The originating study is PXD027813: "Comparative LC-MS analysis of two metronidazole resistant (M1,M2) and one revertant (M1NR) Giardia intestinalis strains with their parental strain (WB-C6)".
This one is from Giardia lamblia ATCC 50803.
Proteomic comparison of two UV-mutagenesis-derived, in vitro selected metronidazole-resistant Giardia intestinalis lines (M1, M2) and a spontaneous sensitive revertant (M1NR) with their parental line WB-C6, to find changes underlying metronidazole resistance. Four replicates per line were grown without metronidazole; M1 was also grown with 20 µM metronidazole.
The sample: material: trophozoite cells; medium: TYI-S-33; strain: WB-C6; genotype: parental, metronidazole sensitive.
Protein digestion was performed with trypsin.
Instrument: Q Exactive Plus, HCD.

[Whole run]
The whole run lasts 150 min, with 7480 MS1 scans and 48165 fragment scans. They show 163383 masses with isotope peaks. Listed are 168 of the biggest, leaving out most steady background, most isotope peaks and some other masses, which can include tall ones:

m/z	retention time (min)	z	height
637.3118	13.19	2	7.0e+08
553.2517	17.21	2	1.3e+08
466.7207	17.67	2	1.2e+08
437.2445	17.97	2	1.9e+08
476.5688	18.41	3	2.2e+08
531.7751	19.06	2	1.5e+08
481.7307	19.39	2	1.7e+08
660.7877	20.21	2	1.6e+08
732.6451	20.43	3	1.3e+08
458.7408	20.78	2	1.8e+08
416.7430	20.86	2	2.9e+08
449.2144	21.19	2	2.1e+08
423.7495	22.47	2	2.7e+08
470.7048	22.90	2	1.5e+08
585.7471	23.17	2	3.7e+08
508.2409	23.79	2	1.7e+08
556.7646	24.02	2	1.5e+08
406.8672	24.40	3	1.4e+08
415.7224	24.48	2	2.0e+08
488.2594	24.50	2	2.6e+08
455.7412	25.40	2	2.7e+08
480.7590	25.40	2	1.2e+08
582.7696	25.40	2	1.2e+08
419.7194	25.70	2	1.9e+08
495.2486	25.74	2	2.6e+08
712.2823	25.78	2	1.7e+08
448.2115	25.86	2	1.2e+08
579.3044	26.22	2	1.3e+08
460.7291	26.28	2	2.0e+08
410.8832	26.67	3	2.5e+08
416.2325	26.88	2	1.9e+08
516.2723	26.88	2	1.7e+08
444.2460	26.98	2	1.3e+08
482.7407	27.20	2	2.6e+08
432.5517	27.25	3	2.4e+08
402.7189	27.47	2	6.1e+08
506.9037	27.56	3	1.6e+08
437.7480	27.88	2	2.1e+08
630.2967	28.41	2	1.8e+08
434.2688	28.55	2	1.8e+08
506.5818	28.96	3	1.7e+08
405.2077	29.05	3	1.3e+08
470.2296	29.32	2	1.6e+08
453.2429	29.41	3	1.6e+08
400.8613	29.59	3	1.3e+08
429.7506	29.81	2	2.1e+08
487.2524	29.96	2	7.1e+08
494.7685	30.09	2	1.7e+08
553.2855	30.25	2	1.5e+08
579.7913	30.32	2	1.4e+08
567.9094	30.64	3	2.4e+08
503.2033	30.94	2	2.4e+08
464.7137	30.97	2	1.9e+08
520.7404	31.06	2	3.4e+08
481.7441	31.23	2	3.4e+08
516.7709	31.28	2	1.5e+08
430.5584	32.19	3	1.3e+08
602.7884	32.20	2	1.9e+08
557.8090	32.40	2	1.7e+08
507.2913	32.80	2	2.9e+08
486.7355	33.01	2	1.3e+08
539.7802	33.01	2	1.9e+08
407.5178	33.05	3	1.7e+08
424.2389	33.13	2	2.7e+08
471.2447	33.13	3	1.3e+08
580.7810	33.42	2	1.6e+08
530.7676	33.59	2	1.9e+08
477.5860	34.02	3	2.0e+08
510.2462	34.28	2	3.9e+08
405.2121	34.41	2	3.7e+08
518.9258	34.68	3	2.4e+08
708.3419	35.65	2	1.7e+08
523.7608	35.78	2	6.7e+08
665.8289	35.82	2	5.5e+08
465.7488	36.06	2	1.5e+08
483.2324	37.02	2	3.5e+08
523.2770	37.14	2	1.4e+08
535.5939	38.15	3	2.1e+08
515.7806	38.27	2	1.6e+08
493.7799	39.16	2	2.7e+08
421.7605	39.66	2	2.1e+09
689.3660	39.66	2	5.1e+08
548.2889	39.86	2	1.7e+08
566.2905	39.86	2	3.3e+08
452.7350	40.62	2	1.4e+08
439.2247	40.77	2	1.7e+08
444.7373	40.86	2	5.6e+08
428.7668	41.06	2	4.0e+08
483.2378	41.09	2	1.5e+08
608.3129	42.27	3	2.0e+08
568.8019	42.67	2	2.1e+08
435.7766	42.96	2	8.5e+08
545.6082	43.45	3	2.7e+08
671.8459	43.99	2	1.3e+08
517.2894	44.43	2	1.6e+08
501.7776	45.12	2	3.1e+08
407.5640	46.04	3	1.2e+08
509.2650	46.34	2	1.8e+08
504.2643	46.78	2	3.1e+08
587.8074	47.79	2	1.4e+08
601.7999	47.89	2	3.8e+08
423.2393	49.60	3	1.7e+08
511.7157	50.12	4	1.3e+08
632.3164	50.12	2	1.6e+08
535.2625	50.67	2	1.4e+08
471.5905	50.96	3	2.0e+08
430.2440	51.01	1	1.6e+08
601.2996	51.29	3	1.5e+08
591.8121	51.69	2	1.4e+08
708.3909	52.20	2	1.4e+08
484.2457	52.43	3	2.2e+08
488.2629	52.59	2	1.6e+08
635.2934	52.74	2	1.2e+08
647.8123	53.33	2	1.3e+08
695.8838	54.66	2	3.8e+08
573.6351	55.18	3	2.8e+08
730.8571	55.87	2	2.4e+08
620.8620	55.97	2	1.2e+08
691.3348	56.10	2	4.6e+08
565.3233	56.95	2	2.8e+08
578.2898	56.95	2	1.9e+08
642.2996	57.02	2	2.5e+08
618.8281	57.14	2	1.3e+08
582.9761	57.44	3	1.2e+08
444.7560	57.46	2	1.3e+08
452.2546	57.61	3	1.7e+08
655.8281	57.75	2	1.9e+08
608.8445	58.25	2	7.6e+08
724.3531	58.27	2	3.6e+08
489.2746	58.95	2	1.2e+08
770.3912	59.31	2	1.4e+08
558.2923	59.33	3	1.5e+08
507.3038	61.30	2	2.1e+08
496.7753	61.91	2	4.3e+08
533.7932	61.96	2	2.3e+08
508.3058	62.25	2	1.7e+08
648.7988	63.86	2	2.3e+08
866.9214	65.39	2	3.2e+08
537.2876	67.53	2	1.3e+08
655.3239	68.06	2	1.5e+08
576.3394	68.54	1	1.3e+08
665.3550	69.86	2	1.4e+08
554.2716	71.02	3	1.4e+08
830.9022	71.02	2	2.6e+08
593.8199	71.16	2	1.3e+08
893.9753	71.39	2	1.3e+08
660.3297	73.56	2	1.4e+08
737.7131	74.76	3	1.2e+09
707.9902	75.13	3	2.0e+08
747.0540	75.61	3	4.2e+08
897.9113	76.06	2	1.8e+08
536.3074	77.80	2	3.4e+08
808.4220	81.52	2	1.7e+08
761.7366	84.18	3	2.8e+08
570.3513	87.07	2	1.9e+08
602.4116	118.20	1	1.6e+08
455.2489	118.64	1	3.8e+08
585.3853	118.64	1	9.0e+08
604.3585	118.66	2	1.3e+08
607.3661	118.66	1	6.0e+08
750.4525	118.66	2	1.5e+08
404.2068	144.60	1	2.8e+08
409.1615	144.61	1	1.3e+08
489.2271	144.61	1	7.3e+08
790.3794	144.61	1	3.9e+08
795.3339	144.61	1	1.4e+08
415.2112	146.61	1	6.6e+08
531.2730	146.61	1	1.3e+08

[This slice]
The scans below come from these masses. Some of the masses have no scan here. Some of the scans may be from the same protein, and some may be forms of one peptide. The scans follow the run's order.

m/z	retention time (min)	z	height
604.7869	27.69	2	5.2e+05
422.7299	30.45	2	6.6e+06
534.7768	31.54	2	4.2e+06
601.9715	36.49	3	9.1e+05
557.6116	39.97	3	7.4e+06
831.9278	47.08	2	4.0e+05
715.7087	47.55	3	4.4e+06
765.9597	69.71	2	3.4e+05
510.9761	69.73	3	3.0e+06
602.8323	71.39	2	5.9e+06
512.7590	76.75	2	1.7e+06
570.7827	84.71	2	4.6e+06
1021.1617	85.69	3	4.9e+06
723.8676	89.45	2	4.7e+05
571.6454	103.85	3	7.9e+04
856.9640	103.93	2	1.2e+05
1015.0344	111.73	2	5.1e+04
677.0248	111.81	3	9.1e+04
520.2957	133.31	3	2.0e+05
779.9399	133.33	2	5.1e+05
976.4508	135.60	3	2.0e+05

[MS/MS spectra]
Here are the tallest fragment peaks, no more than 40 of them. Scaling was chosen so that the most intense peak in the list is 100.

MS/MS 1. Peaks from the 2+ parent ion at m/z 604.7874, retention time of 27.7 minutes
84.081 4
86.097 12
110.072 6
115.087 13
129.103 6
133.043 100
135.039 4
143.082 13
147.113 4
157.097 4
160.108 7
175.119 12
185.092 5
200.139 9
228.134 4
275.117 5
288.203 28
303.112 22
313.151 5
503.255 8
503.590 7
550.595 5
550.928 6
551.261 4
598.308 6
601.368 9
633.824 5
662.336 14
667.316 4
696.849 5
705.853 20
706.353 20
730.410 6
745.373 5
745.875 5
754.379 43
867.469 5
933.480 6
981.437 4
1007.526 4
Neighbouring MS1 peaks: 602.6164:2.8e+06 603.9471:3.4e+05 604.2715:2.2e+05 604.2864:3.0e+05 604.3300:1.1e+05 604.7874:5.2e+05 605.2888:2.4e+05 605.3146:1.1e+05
ID: NLDQAGSYNAR 90%
Protein: Ankyrin repeat protein 1 (GL50803_003475, A0A644FAU6)
Assigned peaks:
84.081 4 unknown
86.097 12 immonium L/I
110.072 6 unknown
115.087 13 unknown
129.103 6 unknown
133.043 100 unknown
135.039 4 unknown
143.082 13 unknown
147.113 4 unknown
157.097 4 unknown
160.108 7 unknown
175.119 12 y1
185.092 5 unknown
200.139 9 a2
228.134 4 b2
275.117 5 unknown
288.203 28 unknown
303.112 22 unknown
313.151 5 unknown
503.255 8 unknown
503.590 7 unknown
550.595 5 unknown
550.928 6 unknown
551.261 4 unknown
598.308 6 unknown
601.368 9 unknown
633.824 5 unknown
662.336 14 unknown
667.316 4 y6
696.849 5 unknown
705.853 20 unknown
706.353 20 unknown
730.410 6 unknown
745.373 5 unknown
745.875 5 unknown
754.379 43 unknown
867.469 5 unknown
933.480 6 unknown
981.437 4 y9
1007.526 4 unknown

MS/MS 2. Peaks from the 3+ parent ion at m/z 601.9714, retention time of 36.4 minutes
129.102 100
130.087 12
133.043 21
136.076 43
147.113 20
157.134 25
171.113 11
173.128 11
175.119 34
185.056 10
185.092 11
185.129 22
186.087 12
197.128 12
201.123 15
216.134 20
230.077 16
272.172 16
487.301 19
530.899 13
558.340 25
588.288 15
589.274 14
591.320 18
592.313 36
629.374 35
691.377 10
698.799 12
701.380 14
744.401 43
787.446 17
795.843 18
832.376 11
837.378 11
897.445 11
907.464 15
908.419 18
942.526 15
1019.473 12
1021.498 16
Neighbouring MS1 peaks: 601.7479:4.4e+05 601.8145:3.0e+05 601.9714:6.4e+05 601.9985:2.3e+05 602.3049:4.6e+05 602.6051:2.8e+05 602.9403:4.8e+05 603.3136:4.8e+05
ID: SKPSAPAGSNYDAANVVR 90%
Protein: Ser/Thr phosphatase 2A regulatory subunit A (GL50803_007439, A8BYY5)
Assigned peaks:
129.102 100 unknown
130.087 12 unknown
133.043 21 unknown
136.076 43 immonium Y
147.113 20 unknown
157.134 25 unknown
171.113 11 unknown
173.128 11 unknown
175.119 34 y1
185.056 10 unknown
185.092 11 unknown
185.129 22 unknown
186.087 12 unknown
197.128 12 unknown
201.123 15 unknown
216.134 20 b2
230.077 16 unknown
272.172 16 unknown
487.301 19 y4
530.899 13 unknown
558.340 25 y5
588.288 15 unknown
589.274 14 unknown
591.320 18 unknown
592.313 36 unknown
629.374 35 y6
691.377 10 unknown
698.799 12 unknown
701.380 14 unknown
744.401 43 y7
787.446 17 unknown
795.843 18 unknown
832.376 11 unknown
837.378 11 unknown
897.445 11 b10
907.464 15 y8
908.419 18 unknown
942.526 15 unknown
1019.473 12 unknown
1021.498 16 y9

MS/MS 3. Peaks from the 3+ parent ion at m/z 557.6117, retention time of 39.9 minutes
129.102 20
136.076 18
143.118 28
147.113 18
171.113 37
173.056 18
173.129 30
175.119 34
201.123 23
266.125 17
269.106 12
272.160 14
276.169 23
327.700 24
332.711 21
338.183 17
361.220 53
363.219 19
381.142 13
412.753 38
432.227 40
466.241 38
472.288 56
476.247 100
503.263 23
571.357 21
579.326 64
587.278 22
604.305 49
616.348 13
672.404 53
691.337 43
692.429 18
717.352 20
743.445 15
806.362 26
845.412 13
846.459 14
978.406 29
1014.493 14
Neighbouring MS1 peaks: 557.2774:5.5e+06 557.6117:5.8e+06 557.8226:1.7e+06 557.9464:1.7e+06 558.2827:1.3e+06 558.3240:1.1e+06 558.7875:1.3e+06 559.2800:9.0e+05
ID: TVHQLLGDDSQDSVR picked at isotope +1 99%
Protein: Ser/Thr phosphatase 2A regulatory subunit A (GL50803_007439, A8BYY5)
Assigned peaks:
129.102 20 unknown
136.076 18 unknown
143.118 28 LG-CO internal
147.113 18 unknown
171.113 37 LG internal
173.056 18 GD internal
173.129 30 a2
175.119 34 y1
201.123 23 b2
266.125 17 HQ internal
269.106 12 unknown
272.160 14 unknown
276.169 23 unknown
327.700 24 unknown
332.711 21 unknown
338.183 17 b3
361.220 53 y3
363.219 19 unknown
381.142 13 unknown
412.753 38 unknown
432.227 40 unknown
466.241 38 b4
472.288 56 unknown
476.247 100 y4
503.263 23 unknown
571.357 21 unknown
579.326 64 b5
587.278 22 y5-NH3
604.305 49 y5
616.348 13 unknown
672.404 53 unknown
691.337 43 y6
692.429 18 unknown
717.352 20 unknown
743.445 15 unknown
806.362 26 y7
845.412 13 unknown
846.459 14 unknown
978.406 29 y9
1014.493 14 unknown

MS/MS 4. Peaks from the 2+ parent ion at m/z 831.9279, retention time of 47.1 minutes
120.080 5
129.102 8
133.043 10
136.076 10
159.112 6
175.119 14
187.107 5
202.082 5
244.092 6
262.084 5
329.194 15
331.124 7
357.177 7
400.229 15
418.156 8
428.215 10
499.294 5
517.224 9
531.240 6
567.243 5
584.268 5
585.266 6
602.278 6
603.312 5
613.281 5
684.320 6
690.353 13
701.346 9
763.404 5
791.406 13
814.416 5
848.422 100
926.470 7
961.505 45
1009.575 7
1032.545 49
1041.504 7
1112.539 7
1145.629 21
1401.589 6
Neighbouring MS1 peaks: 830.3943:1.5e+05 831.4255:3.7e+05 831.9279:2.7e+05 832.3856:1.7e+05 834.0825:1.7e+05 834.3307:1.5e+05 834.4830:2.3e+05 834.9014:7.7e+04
ID: no reliable match
Some peaks fit a peptide that may have been co-isolated: C(+57.02)TC(+57.02)EADYTYVAPGR [z=2] - y1 175.12, b2 262.08, y3 329.19, y4 400.23, y8 926.47, y9 1041.50, y10 1112.54

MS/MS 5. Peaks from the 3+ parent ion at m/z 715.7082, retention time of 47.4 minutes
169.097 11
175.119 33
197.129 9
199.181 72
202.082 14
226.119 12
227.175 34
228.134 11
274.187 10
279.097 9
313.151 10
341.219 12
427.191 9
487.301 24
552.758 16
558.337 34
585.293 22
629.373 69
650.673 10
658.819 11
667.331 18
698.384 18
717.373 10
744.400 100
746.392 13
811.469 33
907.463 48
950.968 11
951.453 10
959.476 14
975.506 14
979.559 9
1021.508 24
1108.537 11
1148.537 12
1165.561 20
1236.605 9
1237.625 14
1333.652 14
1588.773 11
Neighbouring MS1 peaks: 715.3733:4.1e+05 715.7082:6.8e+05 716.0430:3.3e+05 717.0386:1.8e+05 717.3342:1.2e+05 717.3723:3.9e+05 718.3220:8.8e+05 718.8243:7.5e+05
ID: ILNSKPSAPAGSNYDAANVVR picked at isotope +1 99%
Protein: Ser/Thr phosphatase 2A regulatory subunit A (GL50803_007439, A8BYY5)
Assigned peaks:
169.097 11 AP internal
175.119 33 y1
197.129 9 unknown
199.181 72 a2
202.082 14 NS internal
226.119 12 PAG internal
227.175 34 b2
228.134 11 LN internal
274.187 10 y2
279.097 9 YD internal
313.151 10 PAGS internal
341.219 12 b3
427.191 9 PAGSN internal
487.301 24 y4
552.758 16 unknown
558.337 34 y5
585.293 22 unknown
629.373 69 y6
650.673 10 unknown
658.819 11 y13-NH3++
667.331 18 y13++
698.384 18 unknown
717.373 10 unknown
744.400 100 y7
746.392 13 unknown
811.469 33 b8
907.463 48 y8
950.968 11 y19-NH3++
951.453 10 unknown
959.476 14 y19++
975.506 14 unknown
979.559 9 b10
1021.508 24 y9
1108.537 11 y10
1148.537 12 y11-NH3
1165.561 20 y11
1236.605 9 y12
1237.625 14 unknown
1333.652 14 y13
1588.773 11 y16

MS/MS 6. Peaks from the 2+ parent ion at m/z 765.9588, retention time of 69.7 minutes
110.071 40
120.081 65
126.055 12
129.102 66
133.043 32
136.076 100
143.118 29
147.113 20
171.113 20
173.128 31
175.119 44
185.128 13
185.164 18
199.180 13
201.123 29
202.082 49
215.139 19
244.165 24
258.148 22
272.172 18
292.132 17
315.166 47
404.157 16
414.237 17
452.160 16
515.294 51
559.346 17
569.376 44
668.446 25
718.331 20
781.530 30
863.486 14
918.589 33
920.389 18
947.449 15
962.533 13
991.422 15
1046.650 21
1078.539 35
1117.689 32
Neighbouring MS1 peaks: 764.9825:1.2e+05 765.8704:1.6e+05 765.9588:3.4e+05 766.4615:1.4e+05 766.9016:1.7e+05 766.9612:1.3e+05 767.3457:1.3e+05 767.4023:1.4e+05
ID: SNIVAQHLVPIALR 99%
Protein: Ser/Thr phosphatase 2A regulatory subunit A (GL50803_007439, A8BYY5)
Assigned peaks:
110.071 40 immonium H
120.081 65 unknown
126.055 12 unknown
129.102 66 unknown
133.043 32 unknown
136.076 100 unknown
143.118 29 unknown
147.113 20 unknown
171.113 20 unknown
173.128 31 unknown
175.119 44 y1
185.128 13 unknown
185.164 18 unknown
199.180 13 unknown
201.123 29 unknown
202.082 49 b2
215.139 19 unknown
244.165 24 unknown
258.148 22 unknown
272.172 18 unknown
292.132 17 unknown
315.166 47 b3
404.157 16 unknown
414.237 17 b4
452.160 16 unknown
515.294 51 unknown
559.346 17 y10++
569.376 44 y5
668.446 25 y6
718.331 20 unknown
781.530 30 y7
863.486 14 unknown
918.589 33 y8
920.389 18 unknown
947.449 15 unknown
962.533 13 b9
991.422 15 unknown
1046.650 21 y9
1078.539 35 unknown
1117.689 32 y10

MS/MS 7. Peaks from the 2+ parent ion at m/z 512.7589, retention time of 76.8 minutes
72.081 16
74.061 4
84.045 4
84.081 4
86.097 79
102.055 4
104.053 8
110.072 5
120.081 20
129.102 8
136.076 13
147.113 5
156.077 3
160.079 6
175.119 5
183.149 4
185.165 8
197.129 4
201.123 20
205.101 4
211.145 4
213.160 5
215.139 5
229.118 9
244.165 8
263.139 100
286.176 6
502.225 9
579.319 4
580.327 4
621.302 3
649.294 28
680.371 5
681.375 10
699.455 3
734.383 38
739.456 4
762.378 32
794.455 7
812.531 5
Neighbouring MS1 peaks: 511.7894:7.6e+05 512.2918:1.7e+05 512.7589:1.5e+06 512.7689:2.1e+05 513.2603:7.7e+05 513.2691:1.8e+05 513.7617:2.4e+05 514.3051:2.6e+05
ID: TRDEFIPF 35%; or something else 65%
Protein: Ser/Thr phosphatase 2A regulatory subunit A (GL50803_007439, A8BYY5), if the peptide is right
Assigned peaks:
72.081 16 unknown
74.061 4 a1
84.045 4 immonium E-H2O
84.081 4 unknown
86.097 79 immonium L/I
102.055 4 immonium E
104.053 8 unknown
110.072 5 unknown
120.081 20 immonium F
129.102 8 unknown
136.076 13 unknown
147.113 5 unknown
156.077 3 unknown
160.079 6 unknown
175.119 5 unknown
183.149 4 IP-CO internal
185.165 8 unknown
197.129 4 unknown
201.123 20 unknown
205.101 4 unknown
211.145 4 IP internal
213.160 5 unknown
215.139 5 unknown
229.118 9 unknown
244.165 8 unknown
263.139 100 y2
286.176 6 unknown
502.225 9 b4
579.319 4 unknown
580.327 4 unknown
621.302 3 a5
649.294 28 b5
680.371 5 unknown
681.375 10 unknown
699.455 3 unknown
734.383 38 a6
739.456 4 unknown
762.378 32 b6
794.455 7 unknown
812.531 5 unknown

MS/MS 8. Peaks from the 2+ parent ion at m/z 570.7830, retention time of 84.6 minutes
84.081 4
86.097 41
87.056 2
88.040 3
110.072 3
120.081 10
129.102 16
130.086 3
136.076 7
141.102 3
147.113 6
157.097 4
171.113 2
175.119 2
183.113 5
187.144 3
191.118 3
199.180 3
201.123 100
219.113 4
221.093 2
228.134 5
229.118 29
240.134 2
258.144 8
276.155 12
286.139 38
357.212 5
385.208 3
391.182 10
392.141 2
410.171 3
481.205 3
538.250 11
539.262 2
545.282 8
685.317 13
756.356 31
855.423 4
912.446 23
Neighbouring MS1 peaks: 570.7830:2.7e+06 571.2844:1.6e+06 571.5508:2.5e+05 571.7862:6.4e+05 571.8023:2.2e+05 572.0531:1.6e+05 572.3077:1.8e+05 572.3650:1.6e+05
ID: DLGVAFFDEK 99%
Protein: Ser/Thr phosphatase 2A regulatory subunit A (GL50803_007439, A8BYY5)
Assigned peaks:
84.081 4 immonium K-NH3
86.097 41 immonium L/I
87.056 2 unknown
88.040 3 a1
110.072 3 unknown
120.081 10 immonium F
129.102 16 y1-H2O
130.086 3 y1-NH3
136.076 7 unknown
141.102 3 unknown
147.113 6 y1
157.097 4 GV internal
171.113 2 LG internal
175.119 2 unknown
183.113 5 unknown
187.144 3 unknown
191.118 3 AF-CO internal
199.180 3 unknown
201.123 100 a2
219.113 4 AF internal
221.093 2 unknown
228.134 5 GVA internal
229.118 29 b2
240.134 2 unknown
258.144 8 a3
276.155 12 y2
286.139 38 b3
357.212 5 a4
385.208 3 b4
391.182 10 y3
392.141 2 unknown
410.171 3 FFD internal
481.205 3 AFFD internal
538.250 11 y4
539.262 2 unknown
545.282 8 unknown
685.317 13 y5
756.356 31 y6
855.423 4 y7
912.446 23 y8

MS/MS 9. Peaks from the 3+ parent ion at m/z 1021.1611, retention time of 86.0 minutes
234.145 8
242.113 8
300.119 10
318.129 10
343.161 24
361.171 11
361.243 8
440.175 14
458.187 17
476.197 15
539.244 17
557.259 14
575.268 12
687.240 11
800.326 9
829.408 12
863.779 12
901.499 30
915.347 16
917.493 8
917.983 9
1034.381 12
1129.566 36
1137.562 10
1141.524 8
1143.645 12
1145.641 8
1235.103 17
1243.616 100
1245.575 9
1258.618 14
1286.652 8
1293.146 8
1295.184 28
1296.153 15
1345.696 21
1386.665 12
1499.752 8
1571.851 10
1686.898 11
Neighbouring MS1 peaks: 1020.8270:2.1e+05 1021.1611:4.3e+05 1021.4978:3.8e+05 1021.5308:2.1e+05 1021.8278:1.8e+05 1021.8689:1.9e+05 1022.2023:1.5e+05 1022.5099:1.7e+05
ID: ASTTDVPDC(+57.02)NEAIDLISDNKPNTLDTLK picked at isotope +1 90%
Protein: Ser/Thr phosphatase 2A regulatory subunit A (GL50803_007439, A8BYY5)
Assigned peaks:
234.145 8 unknown
242.113 8 b3-H2O
300.119 10 TTD-H2O internal
318.129 10 TTD internal
343.161 24 b4-H2O
361.171 11 b4
361.243 8 y3
440.175 14 unknown
458.187 17 b5-H2O
476.197 15 b5
539.244 17 unknown
557.259 14 b6-H2O
575.268 12 b6
687.240 11 PDC(+57.02)NEA internal
800.326 9 unknown
829.408 12 unknown
863.779 12 unknown
901.499 30 y8
915.347 16 unknown
917.493 8 unknown
917.983 9 unknown
1034.381 12 unknown
1129.566 36 unknown
1137.562 10 y20++
1141.524 8 unknown
1143.645 12 y10
1145.641 8 unknown
1235.103 17 y22-NH3++
1243.616 100 y22++
1245.575 9 unknown
1258.618 14 unknown
1286.652 8 unknown
1293.146 8 y23++
1295.184 28 unknown
1296.153 15 unknown
1345.696 21 y12
1386.665 12 unknown
1499.752 8 unknown
1571.851 10 y14
1686.898 11 y15

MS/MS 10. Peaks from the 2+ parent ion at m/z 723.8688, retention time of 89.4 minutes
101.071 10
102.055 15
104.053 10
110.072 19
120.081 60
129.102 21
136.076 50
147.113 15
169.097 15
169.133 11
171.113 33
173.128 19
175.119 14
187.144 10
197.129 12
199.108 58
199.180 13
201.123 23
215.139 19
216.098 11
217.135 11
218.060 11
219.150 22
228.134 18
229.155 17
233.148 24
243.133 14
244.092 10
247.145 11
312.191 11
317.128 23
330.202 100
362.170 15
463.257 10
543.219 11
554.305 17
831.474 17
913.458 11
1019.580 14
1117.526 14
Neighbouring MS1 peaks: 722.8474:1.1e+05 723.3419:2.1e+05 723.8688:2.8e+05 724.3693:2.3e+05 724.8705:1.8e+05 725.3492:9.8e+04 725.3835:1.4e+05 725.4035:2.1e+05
ID: FVDPVGGPNYAPTL 65%; or something else 35%
Protein: Ser/Thr phosphatase 2A regulatory subunit A (GL50803_007439, A8BYY5), if the peptide is right
Assigned peaks:
101.071 10 unknown
102.055 15 unknown
104.053 10 unknown
110.072 19 unknown
120.081 60 immonium F
129.102 21 unknown
136.076 50 immonium Y
147.113 15 unknown
169.097 15 unknown
169.133 11 unknown
171.113 33 unknown
173.128 19 unknown
175.119 14 unknown
187.144 10 unknown
197.129 12 unknown
199.108 58 unknown
199.180 13 unknown
201.123 23 unknown
215.139 19 y2-H2O
216.098 11 unknown
217.135 11 unknown
218.060 11 unknown
219.150 22 a2
228.134 18 unknown
229.155 17 unknown
233.148 24 y2
243.133 14 unknown
244.092 10 unknown
247.145 11 b2
312.191 11 y3-H2O
317.128 23 unknown
330.202 100 y3
362.170 15 b3
463.257 10 unknown
543.219 11 unknown
554.305 17 unknown
831.474 17 unknown
913.458 11 unknown
1019.580 14 unknown
1117.526 14 b11

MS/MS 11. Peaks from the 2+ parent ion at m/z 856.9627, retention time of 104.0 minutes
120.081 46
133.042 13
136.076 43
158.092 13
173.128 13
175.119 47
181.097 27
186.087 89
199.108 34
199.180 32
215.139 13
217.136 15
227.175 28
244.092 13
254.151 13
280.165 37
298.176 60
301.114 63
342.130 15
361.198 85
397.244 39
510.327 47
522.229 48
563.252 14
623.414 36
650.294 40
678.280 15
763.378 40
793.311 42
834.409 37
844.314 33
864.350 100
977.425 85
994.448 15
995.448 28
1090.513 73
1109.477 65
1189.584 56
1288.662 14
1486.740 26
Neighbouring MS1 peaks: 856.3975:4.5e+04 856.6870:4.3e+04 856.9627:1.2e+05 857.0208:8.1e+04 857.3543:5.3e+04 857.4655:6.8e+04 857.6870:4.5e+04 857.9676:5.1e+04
ID: ILPTVVLLADDSDWR 99%
Protein: Ser/Thr phosphatase 2A regulatory subunit A (GL50803_007439, A8BYY5)
Assigned peaks:
120.081 46 unknown
133.042 13 unknown
136.076 43 unknown
158.092 13 y1-NH3
173.128 13 unknown
175.119 47 y1
181.097 27 PT-H2O internal
186.087 89 unknown
199.108 34 PT internal
199.180 32 a2
215.139 13 unknown
217.136 15 unknown
227.175 28 b2
244.092 13 unknown
254.151 13 unknown
280.165 37 PTV-H2O internal
298.176 60 PTV internal
301.114 63 unknown
342.130 15 unknown
361.198 85 y2
397.244 39 PTVV internal
510.327 47 PTVVL internal
522.229 48 unknown
563.252 14 y4
623.414 36 b6
650.294 40 unknown
678.280 15 y5
763.378 40 unknown
793.311 42 y6
834.409 37 unknown
844.314 33 unknown
864.350 100 y7
977.425 85 y8
994.448 15 unknown
995.448 28 unknown
1090.513 73 y9
1109.477 65 unknown
1189.584 56 y10
1288.662 14 y11
1486.740 26 y13

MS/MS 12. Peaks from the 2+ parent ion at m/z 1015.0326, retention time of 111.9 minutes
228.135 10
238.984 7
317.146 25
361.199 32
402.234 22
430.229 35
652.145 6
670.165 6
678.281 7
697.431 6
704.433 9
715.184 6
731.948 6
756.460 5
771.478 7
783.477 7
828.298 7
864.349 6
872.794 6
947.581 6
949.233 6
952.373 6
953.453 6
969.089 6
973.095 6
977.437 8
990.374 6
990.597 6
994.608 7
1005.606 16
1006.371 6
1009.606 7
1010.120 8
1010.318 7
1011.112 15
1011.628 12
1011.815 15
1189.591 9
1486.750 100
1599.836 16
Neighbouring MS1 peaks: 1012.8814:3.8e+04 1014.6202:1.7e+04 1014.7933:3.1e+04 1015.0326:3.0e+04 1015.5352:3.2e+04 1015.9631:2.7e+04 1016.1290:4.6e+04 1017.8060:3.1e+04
Compared with scan 11, this peptide measures about 316.14 Da heavier. Shared peaks include scan 11's y2, y5, y7, y8, y10 and y13.
ID: TTNILPTVVLLADDSDWR 90%
Protein: Ser/Thr phosphatase 2A regulatory subunit A (GL50803_007439, A8BYY5)
Assigned peaks:
228.135 10 NI internal
238.984 7 unknown
317.146 25 b3
361.199 32 y2
402.234 22 a4
430.229 35 b4
652.145 6 unknown
670.165 6 unknown
678.281 7 y5
697.431 6 unknown
704.433 9 unknown
715.184 6 unknown
731.948 6 unknown
756.460 5 unknown
771.478 7 unknown
783.477 7 unknown
828.298 7 unknown
864.349 6 y7
872.794 6 unknown
947.581 6 unknown
949.233 6 unknown
952.373 6 unknown
953.453 6 unknown
969.089 6 unknown
973.095 6 unknown
977.437 8 y8
990.374 6 unknown
990.597 6 unknown
994.608 7 unknown
1005.606 16 unknown
1006.371 6 unknown
1009.606 7 unknown
1010.120 8 unknown
1010.318 7 unknown
1011.112 15 unknown
1011.628 12 unknown
1011.815 15 unknown
1189.591 9 y10
1486.750 100 y13
1599.836 16 y14

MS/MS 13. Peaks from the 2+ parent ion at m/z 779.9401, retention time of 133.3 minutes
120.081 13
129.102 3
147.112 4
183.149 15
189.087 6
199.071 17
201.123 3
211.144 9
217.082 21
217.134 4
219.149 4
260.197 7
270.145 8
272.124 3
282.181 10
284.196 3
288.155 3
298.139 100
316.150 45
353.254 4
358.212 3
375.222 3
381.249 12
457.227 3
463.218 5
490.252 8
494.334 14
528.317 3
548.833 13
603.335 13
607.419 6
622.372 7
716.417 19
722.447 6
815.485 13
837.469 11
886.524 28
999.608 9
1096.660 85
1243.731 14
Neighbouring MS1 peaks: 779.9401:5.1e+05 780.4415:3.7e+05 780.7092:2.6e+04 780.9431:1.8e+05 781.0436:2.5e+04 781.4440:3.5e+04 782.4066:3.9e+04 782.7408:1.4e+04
ID: DTVFPIAVLIDDLK 99%
Protein: Ser/Thr phosphatase 2A regulatory subunit A (GL50803_007439, A8BYY5)
Assigned peaks:
120.081 13 immonium F
129.102 3 y1-H2O
147.112 4 y1
183.149 15 PI-CO internal
189.087 6 a2
199.071 17 b2-H2O
201.123 3 TV internal
211.144 9 PI internal
217.082 21 b2
217.134 4 unknown
219.149 4 unknown
260.197 7 y2
270.145 8 unknown
272.124 3 unknown
282.181 10 PIA internal
284.196 3 IAV internal
288.155 3 a3
298.139 100 b3-H2O
316.150 45 b3
353.254 4 unknown
358.212 3 FPI internal
375.222 3 y3
381.249 12 PIAV internal
457.227 3 LIDD internal
463.218 5 b4
490.252 8 y4
494.334 14 PIAVL internal
528.317 3 unknown
548.833 13 y10++
603.335 13 y5
607.419 6 PIAVLI internal
622.372 7 y11++
716.417 19 y6
722.447 6 unknown
815.485 13 y7
837.469 11 unknown
886.524 28 y8
999.608 9 y9
1096.660 85 y10
1243.731 14 y11

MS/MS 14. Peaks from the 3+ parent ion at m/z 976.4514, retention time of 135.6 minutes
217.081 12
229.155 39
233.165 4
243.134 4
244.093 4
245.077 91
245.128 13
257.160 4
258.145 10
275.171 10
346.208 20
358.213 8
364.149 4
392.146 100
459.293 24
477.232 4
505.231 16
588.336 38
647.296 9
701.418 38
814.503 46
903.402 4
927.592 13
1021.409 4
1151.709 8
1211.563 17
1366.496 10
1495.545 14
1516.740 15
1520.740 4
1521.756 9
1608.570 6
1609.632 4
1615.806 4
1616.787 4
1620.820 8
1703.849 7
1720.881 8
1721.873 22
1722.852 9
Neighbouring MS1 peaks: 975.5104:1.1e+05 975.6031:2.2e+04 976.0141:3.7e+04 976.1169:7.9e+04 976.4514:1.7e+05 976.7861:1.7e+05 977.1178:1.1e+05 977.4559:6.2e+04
ID: DEFIPFLC(+57.02)EC(+57.02)VDDDDEILIELAQK picked at isotope +1 99%
Protein: Ser/Thr phosphatase 2A regulatory subunit A (GL50803_007439, A8BYY5)
Assigned peaks:
217.081 12 a2
229.155 39 unknown
233.165 4 unknown
243.134 4 EI internal
244.093 4 unknown
245.077 91 b2
245.128 13 PF internal
257.160 4 y2-H2O
258.145 10 y2-NH3
275.171 10 y2
346.208 20 y3
358.213 8 FIP internal
364.149 4 a3
392.146 100 b3
459.293 24 y4
477.232 4 a4
505.231 16 b4
588.336 38 y5
647.296 9 unknown
701.418 38 y6
814.503 46 y7
903.402 4 unknown
927.592 13 y8
1021.409 4 unknown
1151.709 8 unknown
1211.563 17 y20++
1366.496 10 unknown
1495.545 14 unknown
1516.740 15 y13
1520.740 4 unknown
1521.756 9 unknown
1608.570 6 unknown
1609.632 4 unknown
1615.806 4 y14
1616.787 4 unknown
1620.820 8 unknown
1703.849 7 unknown
1720.881 8 unknown
1721.873 22 unknown
1722.852 9 unknown

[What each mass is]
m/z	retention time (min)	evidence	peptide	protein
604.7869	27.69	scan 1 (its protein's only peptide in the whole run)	NLDQAGSYNAR	Ankyrin repeat protein 1 (A0A644FAU6) (rests on one peptide)
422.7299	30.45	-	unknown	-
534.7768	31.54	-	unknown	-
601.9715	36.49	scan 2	SKPSAPAGSNYDAANVVR	Ser/Thr phosphatase 2A regulatory subunit A (A8BYY5)
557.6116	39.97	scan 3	TVHQLLGDDSQDSVR picked at isotope +1	Ser/Thr phosphatase 2A regulatory subunit A (A8BYY5)
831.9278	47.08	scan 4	unknown	-
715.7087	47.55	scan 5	ILNSKPSAPAGSNYDAANVVR picked at isotope +1	Ser/Thr phosphatase 2A regulatory subunit A (A8BYY5)
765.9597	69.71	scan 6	SNIVAQHLVPIALR	Ser/Thr phosphatase 2A regulatory subunit A (A8BYY5)
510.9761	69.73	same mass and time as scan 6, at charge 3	SNIVAQHLVPIALR	Ser/Thr phosphatase 2A regulatory subunit A (A8BYY5)
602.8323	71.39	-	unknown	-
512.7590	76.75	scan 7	TRDEFIPF (only a guess)	Ser/Thr phosphatase 2A regulatory subunit A (A8BYY5), if the peptide is right
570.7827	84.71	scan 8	DLGVAFFDEK	Ser/Thr phosphatase 2A regulatory subunit A (A8BYY5)
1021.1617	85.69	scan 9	ASTTDVPDC(+57.02)NEAIDLISDNKPNTLDTLK picked at isotope +1	Ser/Thr phosphatase 2A regulatory subunit A (A8BYY5)
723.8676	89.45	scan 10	FVDPVGGPNYAPTL (uncertain)	Ser/Thr phosphatase 2A regulatory subunit A (A8BYY5), if the peptide is right
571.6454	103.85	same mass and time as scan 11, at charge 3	ILPTVVLLADDSDWR	Ser/Thr phosphatase 2A regulatory subunit A (A8BYY5)
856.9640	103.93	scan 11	ILPTVVLLADDSDWR	Ser/Thr phosphatase 2A regulatory subunit A (A8BYY5)
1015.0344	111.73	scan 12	TTNILPTVVLLADDSDWR	Ser/Thr phosphatase 2A regulatory subunit A (A8BYY5)
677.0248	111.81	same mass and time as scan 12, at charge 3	TTNILPTVVLLADDSDWR	Ser/Thr phosphatase 2A regulatory subunit A (A8BYY5)
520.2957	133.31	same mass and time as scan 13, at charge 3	DTVFPIAVLIDDLK	Ser/Thr phosphatase 2A regulatory subunit A (A8BYY5)
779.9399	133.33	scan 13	DTVFPIAVLIDDLK	Ser/Thr phosphatase 2A regulatory subunit A (A8BYY5)
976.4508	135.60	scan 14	DEFIPFLC(+57.02)EC(+57.02)VDDDDEILIELAQK picked at isotope +1	Ser/Thr phosphatase 2A regulatory subunit A (A8BYY5)

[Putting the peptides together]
- Scans 2, 3, 5, 6, 8, 9, 11, 12, 13 and 14: 10 peptides of Ser/Thr phosphatase 2A regulatory subunit A (GL50803_007439, A8BYY5). These scans cover residues 4-17, 45-68, 204-218, 300-327, 333-353, 466-483, 498-507 and 579-592 of its 652 residues. Scans 7 and 10 may belong here too.